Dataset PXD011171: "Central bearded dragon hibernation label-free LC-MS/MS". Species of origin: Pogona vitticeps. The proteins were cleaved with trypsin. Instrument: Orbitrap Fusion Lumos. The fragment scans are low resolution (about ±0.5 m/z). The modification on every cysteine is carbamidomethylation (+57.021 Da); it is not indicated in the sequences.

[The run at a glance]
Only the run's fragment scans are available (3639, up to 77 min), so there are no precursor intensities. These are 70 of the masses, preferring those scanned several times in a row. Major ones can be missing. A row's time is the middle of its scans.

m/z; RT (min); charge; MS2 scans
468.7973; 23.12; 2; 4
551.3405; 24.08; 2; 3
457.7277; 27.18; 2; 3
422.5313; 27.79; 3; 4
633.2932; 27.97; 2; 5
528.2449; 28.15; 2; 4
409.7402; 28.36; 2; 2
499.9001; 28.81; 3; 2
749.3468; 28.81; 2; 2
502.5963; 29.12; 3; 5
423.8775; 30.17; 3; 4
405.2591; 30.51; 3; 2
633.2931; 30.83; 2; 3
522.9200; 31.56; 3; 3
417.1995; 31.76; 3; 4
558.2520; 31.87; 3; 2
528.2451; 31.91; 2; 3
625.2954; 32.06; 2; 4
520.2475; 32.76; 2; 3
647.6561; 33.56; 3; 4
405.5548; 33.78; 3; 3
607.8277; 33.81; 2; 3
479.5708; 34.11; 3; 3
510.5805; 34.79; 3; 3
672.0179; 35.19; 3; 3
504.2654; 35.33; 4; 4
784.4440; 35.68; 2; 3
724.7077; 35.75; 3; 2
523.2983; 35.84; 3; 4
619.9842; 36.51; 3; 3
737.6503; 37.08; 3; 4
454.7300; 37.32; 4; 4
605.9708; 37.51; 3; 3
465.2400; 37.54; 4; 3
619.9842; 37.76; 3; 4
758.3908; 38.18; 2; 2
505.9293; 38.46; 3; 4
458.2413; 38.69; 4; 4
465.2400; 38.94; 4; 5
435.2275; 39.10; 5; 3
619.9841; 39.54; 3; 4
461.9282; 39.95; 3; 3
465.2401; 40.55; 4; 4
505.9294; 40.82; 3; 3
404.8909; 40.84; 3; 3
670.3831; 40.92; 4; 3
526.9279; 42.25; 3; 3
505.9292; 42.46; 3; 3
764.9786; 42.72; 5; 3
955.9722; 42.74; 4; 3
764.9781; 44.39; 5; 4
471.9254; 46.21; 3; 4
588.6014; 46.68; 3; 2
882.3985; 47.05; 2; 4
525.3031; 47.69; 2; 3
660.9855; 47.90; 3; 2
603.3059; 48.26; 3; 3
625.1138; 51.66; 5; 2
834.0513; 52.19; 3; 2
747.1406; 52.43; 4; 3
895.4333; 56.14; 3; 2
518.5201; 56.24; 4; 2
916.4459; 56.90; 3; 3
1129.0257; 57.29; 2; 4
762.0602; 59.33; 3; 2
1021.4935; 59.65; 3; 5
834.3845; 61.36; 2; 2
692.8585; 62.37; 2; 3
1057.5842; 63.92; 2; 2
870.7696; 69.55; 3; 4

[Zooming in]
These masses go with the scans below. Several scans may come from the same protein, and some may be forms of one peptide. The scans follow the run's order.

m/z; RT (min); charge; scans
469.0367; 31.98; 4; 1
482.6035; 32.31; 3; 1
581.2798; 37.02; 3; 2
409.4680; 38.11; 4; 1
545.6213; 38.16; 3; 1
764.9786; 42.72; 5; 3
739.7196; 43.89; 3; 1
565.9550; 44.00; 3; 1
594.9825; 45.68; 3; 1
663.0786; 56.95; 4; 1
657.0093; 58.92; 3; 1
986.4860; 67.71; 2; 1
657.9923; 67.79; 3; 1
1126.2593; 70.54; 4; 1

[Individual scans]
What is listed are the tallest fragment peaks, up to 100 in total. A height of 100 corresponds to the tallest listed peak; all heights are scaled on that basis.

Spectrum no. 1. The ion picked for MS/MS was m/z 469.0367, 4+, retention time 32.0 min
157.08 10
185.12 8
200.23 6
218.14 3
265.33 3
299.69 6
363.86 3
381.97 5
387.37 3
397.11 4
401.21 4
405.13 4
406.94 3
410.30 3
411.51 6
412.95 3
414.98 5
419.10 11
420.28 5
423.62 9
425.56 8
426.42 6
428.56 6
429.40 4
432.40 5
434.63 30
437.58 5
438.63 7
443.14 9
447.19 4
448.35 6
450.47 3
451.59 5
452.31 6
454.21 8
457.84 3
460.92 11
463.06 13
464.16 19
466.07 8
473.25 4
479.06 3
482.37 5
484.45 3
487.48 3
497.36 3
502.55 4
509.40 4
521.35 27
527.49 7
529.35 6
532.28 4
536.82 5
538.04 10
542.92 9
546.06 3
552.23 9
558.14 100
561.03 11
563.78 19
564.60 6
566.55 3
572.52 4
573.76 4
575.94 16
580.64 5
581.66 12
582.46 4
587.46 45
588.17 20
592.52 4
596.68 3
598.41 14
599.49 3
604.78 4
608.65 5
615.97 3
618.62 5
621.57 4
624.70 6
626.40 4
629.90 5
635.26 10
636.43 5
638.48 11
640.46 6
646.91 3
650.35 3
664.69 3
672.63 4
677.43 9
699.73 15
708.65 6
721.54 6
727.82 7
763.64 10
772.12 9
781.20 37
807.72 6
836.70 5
Possible sequences: unassigned

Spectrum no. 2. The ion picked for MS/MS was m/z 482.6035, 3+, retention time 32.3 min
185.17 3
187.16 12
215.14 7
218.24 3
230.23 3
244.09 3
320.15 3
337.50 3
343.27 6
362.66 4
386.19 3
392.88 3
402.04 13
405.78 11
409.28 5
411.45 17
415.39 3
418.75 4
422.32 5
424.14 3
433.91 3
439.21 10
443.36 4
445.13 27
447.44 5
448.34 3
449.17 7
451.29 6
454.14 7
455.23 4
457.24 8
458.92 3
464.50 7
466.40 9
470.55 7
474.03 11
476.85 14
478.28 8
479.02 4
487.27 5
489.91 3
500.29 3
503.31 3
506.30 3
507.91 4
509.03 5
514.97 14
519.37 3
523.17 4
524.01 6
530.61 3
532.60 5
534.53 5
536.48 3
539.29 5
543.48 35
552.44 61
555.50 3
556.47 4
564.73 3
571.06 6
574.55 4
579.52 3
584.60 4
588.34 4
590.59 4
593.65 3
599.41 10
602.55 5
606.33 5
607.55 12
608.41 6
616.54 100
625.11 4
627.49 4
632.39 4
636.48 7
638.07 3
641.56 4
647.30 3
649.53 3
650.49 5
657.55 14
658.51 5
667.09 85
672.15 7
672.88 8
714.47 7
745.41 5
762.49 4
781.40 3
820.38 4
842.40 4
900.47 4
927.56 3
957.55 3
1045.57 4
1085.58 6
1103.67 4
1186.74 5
Possible sequences:
* LTKSDRPELTSAK | 99%
From: Electron transfer flavoprotein subunit alpha (ETFA, A0ABM5EZ01)
Marked peaks: a2 = 187.16, b2 = 215.14, y2 = 218.24, b3 = 343.27, y11^3+ = 411.45, y12^3+ = 445.13, parent-H2O^3+ = 476.85, y5 = 519.37, y10-H2O^2+ = 543.48, y10^2+ = 552.44, y11-H2O^2+ = 607.55, y11^2+ = 616.54, y12^2+ = 667.09, y7 = 745.41, b8 = 927.56, y10 = 1103.67

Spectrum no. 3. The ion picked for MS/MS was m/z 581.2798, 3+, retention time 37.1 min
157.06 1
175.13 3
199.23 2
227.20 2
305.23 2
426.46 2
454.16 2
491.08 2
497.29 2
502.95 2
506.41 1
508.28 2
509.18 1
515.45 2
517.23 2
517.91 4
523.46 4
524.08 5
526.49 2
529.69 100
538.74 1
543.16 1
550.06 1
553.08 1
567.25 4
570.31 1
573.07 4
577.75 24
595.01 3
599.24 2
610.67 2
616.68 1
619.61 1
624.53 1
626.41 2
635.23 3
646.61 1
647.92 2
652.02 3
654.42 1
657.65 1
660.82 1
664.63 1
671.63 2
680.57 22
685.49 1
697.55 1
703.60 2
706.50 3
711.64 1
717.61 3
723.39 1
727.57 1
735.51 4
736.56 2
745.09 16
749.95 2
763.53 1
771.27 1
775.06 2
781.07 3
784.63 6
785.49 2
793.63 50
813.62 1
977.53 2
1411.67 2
Possible sequences:
* GVPEGNHAELEYRDR | 99%
From: ADP-ribosylhydrolase ARH1-like isoform X1 (LOC110078575, A0A6J0TQX5)
Marked peaks: y1 = 175.13, y4^2+ = 305.23, y6^2+ = 426.46, y11^3+ = 454.16, y13^3+ = 529.69, b11^2+ = 567.25, y9^2+ = 595.01, y10^2+ = 652.02, y11^2+ = 680.57, y12^2+ = 745.09, y13^2+ = 793.63

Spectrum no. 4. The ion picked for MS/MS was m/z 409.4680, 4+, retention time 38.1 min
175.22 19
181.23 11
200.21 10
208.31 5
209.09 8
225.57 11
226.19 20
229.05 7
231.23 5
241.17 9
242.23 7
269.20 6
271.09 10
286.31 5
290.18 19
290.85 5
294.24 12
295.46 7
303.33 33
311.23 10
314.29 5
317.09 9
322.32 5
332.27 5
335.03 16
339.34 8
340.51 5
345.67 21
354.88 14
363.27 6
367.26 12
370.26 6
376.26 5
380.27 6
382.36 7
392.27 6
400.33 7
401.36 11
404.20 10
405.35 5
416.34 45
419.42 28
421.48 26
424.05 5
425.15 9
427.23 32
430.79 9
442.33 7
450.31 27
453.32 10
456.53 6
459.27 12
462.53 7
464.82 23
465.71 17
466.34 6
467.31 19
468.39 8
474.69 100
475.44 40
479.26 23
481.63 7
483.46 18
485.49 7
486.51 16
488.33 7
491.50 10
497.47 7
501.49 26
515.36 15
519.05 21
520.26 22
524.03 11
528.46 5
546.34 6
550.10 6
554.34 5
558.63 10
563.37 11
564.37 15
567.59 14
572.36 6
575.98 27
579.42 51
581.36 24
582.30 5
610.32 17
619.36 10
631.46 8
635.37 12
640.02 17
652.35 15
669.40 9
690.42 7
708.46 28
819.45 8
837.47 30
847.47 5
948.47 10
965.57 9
Possible sequences:
* ENLKNAQEEYIKR | 99%
From: Fructose-bisphosphate aldolase (ALDOA, A0A6J0U140)
Marked peaks: y1 = 175.22, y2 = 303.33, y5^2+ = 354.88, y3 = 416.34, y6^2+ = 419.42, y10^3+ = 427.23, b4-H2O = 467.31, b4-H2O iso1 = 468.39, y7^2+ = 483.46, y8^2+ = 519.05, y9^2+ = 575.98, y4 = 579.42, b5-H2O = 581.36, b10^2+ = 610.32, y10^2+ = 640.02, b6-H2O = 652.35, y5-H2O = 690.42, y5 = 708.46, y6-H2O = 819.45, y6 = 837.47, y7 = 965.57

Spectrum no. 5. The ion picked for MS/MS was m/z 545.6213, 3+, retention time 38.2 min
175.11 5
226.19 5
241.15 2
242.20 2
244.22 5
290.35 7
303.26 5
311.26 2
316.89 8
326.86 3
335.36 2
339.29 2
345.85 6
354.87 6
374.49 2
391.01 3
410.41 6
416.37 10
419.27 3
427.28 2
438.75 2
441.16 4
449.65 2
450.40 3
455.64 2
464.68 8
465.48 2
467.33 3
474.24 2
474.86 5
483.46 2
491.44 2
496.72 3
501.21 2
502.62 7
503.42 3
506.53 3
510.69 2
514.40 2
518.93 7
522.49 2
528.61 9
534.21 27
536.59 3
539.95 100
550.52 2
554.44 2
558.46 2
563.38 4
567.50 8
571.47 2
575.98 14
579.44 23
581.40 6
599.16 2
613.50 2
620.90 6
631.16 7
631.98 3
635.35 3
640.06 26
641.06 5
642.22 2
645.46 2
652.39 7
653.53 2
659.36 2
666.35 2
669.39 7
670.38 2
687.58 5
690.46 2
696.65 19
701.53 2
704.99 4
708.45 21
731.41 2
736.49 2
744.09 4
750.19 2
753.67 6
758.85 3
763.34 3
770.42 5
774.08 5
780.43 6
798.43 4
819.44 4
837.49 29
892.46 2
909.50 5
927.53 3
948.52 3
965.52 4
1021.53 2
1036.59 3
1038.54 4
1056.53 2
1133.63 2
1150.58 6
The same neutral mass as scan 4, at another charge and at about the same time. The peaks in common include that scan's y5, y6, y6^2+, y7, y7^2+, y8^2+, y9^2+ and y10^2+.
Possible sequences:
* ENLKNAQEEYIKR | 99%
From: Fructose-bisphosphate aldolase (ALDOA, A0A6J0U140)
Marked peaks: y1 = 175.11, b2 = 244.22, y2 = 303.26, y3 = 416.37, y6^2+ = 419.27, b4-H2O = 467.33, y7^2+ = 483.46, y8^2+ = 518.93, b9^2+ = 528.61, parent-H2O^3+ = 539.95, y9^2+ = 575.98, y4 = 579.44, y10^2+ = 640.06, b6-H2O = 652.39, b6-H2O iso1 = 653.53, y5-H2O = 690.46, y11^2+ = 696.65, y5 = 708.45, b7-H2O = 780.43, b7 = 798.43, y6 = 837.49, b8-H2O = 909.50, b8 = 927.53, y7 = 965.52, y8 = 1036.59, b9-H2O = 1038.54, b9 = 1056.53, y9 = 1150.58

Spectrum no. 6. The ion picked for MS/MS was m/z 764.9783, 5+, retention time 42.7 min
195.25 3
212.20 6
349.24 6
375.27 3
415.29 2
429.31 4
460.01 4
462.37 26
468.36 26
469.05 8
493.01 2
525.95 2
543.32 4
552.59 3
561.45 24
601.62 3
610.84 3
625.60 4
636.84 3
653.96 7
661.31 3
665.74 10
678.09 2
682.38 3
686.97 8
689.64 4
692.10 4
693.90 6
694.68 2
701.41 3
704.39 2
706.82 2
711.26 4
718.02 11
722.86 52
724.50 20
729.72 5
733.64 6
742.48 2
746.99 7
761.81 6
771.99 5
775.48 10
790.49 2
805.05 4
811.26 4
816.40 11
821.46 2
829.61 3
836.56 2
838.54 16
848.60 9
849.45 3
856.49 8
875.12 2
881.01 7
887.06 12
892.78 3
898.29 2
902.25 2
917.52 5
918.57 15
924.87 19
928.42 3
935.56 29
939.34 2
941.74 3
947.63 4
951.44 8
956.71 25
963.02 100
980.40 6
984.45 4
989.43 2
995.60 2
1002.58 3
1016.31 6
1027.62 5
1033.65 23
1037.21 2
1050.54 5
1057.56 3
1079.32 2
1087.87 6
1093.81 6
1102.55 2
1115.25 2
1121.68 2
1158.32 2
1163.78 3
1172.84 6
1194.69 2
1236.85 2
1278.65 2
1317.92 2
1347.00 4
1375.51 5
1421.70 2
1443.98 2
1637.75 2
Possible sequences: unknown

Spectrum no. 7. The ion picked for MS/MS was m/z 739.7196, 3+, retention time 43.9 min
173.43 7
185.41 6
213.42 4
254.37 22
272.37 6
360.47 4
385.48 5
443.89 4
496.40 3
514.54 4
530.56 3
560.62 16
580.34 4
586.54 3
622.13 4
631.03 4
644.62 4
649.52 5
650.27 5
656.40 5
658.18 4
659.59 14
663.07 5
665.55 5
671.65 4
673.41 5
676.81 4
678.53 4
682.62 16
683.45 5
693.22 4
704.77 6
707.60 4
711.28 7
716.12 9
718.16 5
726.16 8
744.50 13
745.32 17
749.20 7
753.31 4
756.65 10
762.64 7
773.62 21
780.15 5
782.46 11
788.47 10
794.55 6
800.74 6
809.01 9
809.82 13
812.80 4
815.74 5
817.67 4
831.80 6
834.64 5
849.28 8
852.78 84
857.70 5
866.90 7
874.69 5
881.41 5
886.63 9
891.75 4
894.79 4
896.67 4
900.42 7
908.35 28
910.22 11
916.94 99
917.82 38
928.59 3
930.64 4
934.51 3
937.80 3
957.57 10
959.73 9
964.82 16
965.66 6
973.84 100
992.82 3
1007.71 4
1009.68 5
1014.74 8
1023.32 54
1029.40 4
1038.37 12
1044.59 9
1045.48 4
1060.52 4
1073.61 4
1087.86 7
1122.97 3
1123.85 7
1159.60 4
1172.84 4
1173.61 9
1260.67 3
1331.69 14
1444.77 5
Possible sequences:
* ATVLESEGTRESAINVAEGRK | 99%
From: Stomatin-like protein 2, mitochondrial (STOML2, A0ABM5FUT6)
Marked peaks: b12^2+ = 631.03, y6 = 659.59, y12^2+ = 665.55, y19^3+ = 682.62, y13^2+ = 716.12, y14^2+ = 744.50, y7 = 773.62, y15^2+ = 809.01, y16^2+ = 852.78, y8 = 886.63, y17^2+ = 916.94, y9 = 957.57, y18^2+ = 973.84, y19^2+ = 1023.32, y10 or b10 = 1044.59, y20^2+ = 1073.61, y11 or b11 = 1173.61, b12 = 1260.67, b13 = 1331.69, b14 = 1444.77

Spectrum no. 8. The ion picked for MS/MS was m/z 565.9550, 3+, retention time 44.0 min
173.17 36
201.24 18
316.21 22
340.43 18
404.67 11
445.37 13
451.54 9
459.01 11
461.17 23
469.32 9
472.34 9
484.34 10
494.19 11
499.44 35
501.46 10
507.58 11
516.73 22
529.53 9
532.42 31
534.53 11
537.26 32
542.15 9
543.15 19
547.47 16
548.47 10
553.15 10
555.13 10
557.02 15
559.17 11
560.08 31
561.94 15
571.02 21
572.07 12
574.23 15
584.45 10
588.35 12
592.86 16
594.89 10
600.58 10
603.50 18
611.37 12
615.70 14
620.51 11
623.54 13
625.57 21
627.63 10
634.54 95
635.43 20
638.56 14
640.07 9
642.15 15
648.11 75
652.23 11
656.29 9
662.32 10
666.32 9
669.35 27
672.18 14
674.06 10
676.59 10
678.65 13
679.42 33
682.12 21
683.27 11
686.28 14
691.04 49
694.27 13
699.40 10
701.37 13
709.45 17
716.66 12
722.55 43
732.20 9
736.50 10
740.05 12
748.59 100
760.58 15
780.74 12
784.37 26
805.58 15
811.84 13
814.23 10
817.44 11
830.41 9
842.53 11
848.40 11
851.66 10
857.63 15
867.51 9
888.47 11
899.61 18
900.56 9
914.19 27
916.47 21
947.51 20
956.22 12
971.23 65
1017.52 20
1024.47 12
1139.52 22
Possible sequences:
* SLDIKDSEEFSKAAR | 99%
From: FSD1-like protein isoform X1 (FSD1L, A0A6J0U8K2)
Marked peaks: a2 = 173.17, b2 = 201.24, b3 = 316.21, y7^2+ = 404.67, y4 = 445.37, y8^2+ = 469.32, y13^3+ = 499.44, y5 = 532.42, y14^3+ = 537.26, parent-H2O^3+ = 560.08, y11^2+ = 634.54, y6 = 679.42, y12^2+ = 691.04, y13^2+ = 748.59, b8 = 888.47, b9 = 1017.52, y9 = 1024.47, y10 = 1139.52

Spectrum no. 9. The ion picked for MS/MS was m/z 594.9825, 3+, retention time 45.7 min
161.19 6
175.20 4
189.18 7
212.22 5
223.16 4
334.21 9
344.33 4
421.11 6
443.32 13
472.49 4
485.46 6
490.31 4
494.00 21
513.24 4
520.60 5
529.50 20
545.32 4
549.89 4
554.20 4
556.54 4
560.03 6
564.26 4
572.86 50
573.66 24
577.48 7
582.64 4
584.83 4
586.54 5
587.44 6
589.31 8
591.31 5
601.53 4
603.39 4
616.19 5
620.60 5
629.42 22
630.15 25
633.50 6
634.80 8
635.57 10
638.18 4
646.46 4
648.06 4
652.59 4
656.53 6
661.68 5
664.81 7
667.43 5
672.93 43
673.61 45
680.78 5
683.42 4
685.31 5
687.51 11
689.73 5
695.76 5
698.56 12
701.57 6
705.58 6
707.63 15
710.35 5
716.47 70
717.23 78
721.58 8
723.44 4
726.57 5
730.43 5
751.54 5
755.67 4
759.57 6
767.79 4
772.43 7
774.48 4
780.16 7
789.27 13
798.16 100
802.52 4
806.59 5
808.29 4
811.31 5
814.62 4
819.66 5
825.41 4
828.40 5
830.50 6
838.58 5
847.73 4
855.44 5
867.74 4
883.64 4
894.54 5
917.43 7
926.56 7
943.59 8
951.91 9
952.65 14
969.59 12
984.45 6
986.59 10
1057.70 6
Possible sequences:
* STYSSLSAPVSSVSVRR | 99%
From: Neurofilament light polypeptide (NEFL, A0ABM5EP57)
Marked peaks: y1 = 175.20, b2 = 189.18, b3-H2O = 334.21, y9^2+ = 494.00, y10^2+ = 529.50, y11^2+ = 572.86, parent-H2O^3+ = 589.31, y12^2+ = 629.42, y13^2+ = 672.93, y14-H2O^2+ = 707.63, y14^2+ = 716.47, y15-H2O^2+ or y15-NH3^2+ = 789.27, y15^2+ = 798.16, b9 = 894.54, y9-NH3 = 969.59, y9 = 986.59, y10 = 1057.70

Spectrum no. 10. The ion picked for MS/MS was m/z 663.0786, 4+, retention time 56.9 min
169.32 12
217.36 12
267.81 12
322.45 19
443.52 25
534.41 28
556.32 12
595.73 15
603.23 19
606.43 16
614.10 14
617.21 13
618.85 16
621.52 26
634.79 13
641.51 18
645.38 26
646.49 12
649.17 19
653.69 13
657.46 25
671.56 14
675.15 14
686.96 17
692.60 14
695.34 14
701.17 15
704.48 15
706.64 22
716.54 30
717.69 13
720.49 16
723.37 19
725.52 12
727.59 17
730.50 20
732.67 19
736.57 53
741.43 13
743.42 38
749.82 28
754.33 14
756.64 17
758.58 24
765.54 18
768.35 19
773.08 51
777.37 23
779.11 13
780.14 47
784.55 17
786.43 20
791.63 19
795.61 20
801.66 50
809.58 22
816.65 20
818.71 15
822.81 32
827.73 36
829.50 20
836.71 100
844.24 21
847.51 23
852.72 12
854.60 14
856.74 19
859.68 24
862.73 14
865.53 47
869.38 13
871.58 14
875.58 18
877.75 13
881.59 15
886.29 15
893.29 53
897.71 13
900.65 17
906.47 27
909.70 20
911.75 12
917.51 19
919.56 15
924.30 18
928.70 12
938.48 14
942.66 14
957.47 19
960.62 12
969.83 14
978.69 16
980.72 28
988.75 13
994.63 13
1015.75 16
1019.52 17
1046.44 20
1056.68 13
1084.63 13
Possible sequences:
* GAPSPKVEWYREGTLIEDSPDFR | 99%
From: Myopalladin isoform X1 (MYPN, A0ABM5G0V9)
Marked peaks: y2 = 322.45, y4 = 534.41, y5 = 621.52, b12^2+ = 701.17, y6 = 736.57, y13^2+ = 768.35, b14^2+ or y19^3+ = 780.14, b15-H2O^2+ = 827.73, b15^2+ = 836.71, y7 = 865.53, b16^2+ = 893.29, y15^2+ = 942.66, y8 = 978.69, y17^2+ = 1056.68

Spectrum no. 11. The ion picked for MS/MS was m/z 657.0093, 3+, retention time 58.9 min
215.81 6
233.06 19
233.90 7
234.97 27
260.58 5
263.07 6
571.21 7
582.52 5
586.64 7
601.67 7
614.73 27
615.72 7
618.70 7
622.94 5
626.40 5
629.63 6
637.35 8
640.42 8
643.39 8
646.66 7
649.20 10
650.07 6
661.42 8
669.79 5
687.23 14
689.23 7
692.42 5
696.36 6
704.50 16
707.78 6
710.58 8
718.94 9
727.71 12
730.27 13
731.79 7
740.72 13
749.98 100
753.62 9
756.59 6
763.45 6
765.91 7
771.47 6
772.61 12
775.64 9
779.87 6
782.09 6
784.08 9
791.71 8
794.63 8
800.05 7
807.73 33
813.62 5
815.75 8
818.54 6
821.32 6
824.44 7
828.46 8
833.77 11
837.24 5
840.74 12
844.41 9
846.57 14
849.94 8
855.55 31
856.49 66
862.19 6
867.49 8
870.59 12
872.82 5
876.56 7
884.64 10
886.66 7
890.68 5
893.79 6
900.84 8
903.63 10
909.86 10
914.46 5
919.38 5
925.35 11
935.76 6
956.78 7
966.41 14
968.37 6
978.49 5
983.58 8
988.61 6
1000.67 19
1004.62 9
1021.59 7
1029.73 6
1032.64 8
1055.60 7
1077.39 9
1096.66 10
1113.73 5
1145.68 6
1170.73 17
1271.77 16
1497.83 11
Possible sequences:
* CVPDPETGLCLLPLKEK | 99%
From: Plectin isoform X1 (PLEC, A0A6J0ULI9)
Marked peaks: y5 = 614.73, y5 iso1 = 615.72, y6-NH3 = 710.58, y6 = 727.71, y13-H2O^2+ = 740.72, y7 = 840.74, y15-H2O^2+ = 846.57, y15^2+ = 855.55, b8 = 856.49, y8 = 1000.67, y9 = 1113.73, y10 = 1170.73, y11 = 1271.77, y13 = 1497.83

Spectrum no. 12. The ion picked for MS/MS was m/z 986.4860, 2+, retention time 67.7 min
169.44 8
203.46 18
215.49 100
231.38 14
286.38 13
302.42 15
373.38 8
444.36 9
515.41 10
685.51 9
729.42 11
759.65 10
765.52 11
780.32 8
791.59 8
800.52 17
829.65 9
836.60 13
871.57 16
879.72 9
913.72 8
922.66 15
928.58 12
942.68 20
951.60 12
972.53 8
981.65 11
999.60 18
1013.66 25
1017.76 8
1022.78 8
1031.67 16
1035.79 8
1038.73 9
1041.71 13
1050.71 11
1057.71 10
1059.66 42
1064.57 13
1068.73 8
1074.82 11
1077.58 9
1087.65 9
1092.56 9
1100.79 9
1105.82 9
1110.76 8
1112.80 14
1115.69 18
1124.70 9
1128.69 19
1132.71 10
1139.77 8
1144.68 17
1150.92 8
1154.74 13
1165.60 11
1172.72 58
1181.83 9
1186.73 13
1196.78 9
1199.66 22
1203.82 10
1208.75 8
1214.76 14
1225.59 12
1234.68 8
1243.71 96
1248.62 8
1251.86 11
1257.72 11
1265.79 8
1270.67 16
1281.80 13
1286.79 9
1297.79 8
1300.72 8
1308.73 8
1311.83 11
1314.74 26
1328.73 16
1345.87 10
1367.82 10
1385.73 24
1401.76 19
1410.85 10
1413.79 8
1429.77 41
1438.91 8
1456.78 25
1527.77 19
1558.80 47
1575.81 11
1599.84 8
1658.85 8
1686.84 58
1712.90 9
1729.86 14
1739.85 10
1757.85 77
Possible sequences:
* MVAAADSLYHLAWEQAPV | 99%
From: ADP-ribosylhydrolase ARH1-like isoform X1 (LOC110078575, A0A6J0TQX5)
Marked peaks: y3 = 286.38, b4 = 373.38, b5 = 444.36, y6 = 729.42, y7 = 800.52, y16^2+ = 871.57, y8 = 913.72, b9 = 922.66, y9 = 1050.71, b10 = 1059.66, a11 = 1144.68, b11-H2O = 1154.74, b11 = 1172.72, b12 = 1243.71, y11-H2O = 1308.73, a13 = 1401.76, y12 = 1413.79, b13 = 1429.77, b14 = 1558.80, y14 = 1599.84, a15 = 1658.85, b15 = 1686.84, b16-H2O = 1739.85, b16 = 1757.85

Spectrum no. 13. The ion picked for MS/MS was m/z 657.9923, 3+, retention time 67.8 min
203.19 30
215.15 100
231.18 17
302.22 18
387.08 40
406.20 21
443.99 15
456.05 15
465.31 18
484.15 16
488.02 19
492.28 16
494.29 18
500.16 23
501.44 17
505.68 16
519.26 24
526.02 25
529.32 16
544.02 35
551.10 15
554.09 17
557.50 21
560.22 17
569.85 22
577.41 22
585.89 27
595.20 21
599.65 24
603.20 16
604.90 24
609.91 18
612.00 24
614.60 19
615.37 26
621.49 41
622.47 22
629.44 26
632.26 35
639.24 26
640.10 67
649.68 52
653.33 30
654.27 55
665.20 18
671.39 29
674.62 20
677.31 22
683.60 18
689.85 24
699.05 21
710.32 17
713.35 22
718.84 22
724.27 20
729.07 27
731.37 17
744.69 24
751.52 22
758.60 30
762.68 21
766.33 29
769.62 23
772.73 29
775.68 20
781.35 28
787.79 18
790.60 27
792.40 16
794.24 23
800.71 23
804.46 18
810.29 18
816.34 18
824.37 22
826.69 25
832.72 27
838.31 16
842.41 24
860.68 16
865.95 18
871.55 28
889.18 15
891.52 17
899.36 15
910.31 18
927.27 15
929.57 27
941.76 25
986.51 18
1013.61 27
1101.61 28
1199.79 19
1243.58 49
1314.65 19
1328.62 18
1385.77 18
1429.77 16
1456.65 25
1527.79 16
Same neutral mass as scan 12, in a different charge state and at about the same time. The peaks in common include scan 12's b12, b13 and y16^2+.
Possible sequences:
* MVAAADSLYHLAWEQAPV | 90%
From: ADP-ribosylhydrolase ARH1-like isoform X1 (LOC110078575, A0A6J0TQX5)
Marked peaks: a2 = 203.19, y2 = 215.15, b2 = 231.18, b3 = 302.22, y9^2+ = 526.02, y16^2+ = 871.55, b12 = 1243.58, b13 = 1429.77

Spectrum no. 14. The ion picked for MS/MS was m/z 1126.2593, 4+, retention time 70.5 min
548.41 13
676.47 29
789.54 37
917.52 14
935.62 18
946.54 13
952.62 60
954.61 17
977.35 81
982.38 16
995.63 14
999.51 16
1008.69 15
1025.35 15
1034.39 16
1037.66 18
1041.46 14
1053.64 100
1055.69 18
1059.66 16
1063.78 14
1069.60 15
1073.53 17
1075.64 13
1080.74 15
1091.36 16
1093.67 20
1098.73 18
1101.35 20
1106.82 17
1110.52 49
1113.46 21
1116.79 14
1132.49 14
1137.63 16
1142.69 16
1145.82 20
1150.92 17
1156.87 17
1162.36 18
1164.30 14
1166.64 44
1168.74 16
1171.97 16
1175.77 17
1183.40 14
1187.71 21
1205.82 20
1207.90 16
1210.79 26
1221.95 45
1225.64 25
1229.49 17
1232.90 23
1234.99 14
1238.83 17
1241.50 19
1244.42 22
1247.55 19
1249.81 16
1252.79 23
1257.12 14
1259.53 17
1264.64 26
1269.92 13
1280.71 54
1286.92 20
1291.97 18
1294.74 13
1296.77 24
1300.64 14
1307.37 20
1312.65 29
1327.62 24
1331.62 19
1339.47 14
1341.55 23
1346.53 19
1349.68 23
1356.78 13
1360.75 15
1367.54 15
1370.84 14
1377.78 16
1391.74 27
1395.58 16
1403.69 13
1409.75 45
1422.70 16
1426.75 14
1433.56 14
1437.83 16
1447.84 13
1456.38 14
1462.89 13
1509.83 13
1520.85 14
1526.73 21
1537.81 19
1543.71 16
Possible sequences:
* GYFNEEMQQTLSDPSDDTKGFFDPNTQENLTYLQLMER | 90%
From: Plectin isoform X1 (PLEC, A0A6J0ULI9)
Marked peaks: y4 = 548.41, y5 = 676.47, y6 = 789.54, y7 = 952.62, b8-NH3 = 982.38, b8 = 999.51, y8 = 1053.64, b9-NH3 = 1110.52, y9 = 1166.64, y10 = 1280.71, b11 = 1341.55, y11-H2O = 1391.74, y11 = 1409.75, y12-NH3 = 1520.85, y12 = 1537.81, b13 = 1543.71

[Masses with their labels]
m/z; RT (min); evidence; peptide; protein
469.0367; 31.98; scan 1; unlabelled; -
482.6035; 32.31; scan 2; LTKSDRPELTSAK; ETFA
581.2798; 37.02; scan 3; GVPEGNHAELEYRDR; ADP-ribosylhydrolase ARH1-like isoform X1 (A0A6J0TQX5)
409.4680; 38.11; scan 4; ENLKNAQEEYIKR; ALDOA
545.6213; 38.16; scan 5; ENLKNAQEEYIKR; ALDOA
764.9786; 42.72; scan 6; unlabelled; -
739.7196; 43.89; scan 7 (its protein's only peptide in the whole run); ATVLESEGTRESAINVAEGRK; STOML2 (rests on one peptide)
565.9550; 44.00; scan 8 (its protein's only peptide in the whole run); SLDIKDSEEFSKAAR; FSD1L (rests on one peptide)
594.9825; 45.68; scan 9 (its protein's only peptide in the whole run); STYSSLSAPVSSVSVRR; NEFL (rests on one peptide)
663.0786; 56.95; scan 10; GAPSPKVEWYREGTLIEDSPDFR; MYPN
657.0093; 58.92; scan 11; CVPDPETGLCLLPLKEK; PLEC
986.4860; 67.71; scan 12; MVAAADSLYHLAWEQAPV; ADP-ribosylhydrolase ARH1-like isoform X1 (A0A6J0TQX5)
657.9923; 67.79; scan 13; MVAAADSLYHLAWEQAPV; ADP-ribosylhydrolase ARH1-like isoform X1 (A0A6J0TQX5)
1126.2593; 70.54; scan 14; GYFNEEMQQTLSDPSDDTKGFFDPNTQENLTYLQLMER; PLEC

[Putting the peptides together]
- Scans 3, 12 and 13: 2 peptides of ADP-ribosylhydrolase ARH1-like isoform X1 (LOC110078575, A0A6J0TQX5). These scans cover residues 330-362 of its 362 residues.
- Scans 11 and 14: 2 peptides of Plectin isoform X1 (PLEC, A0A6J0ULI9). These scans cover residues 2990-3027 and 4264-4280 of its 4731 residues.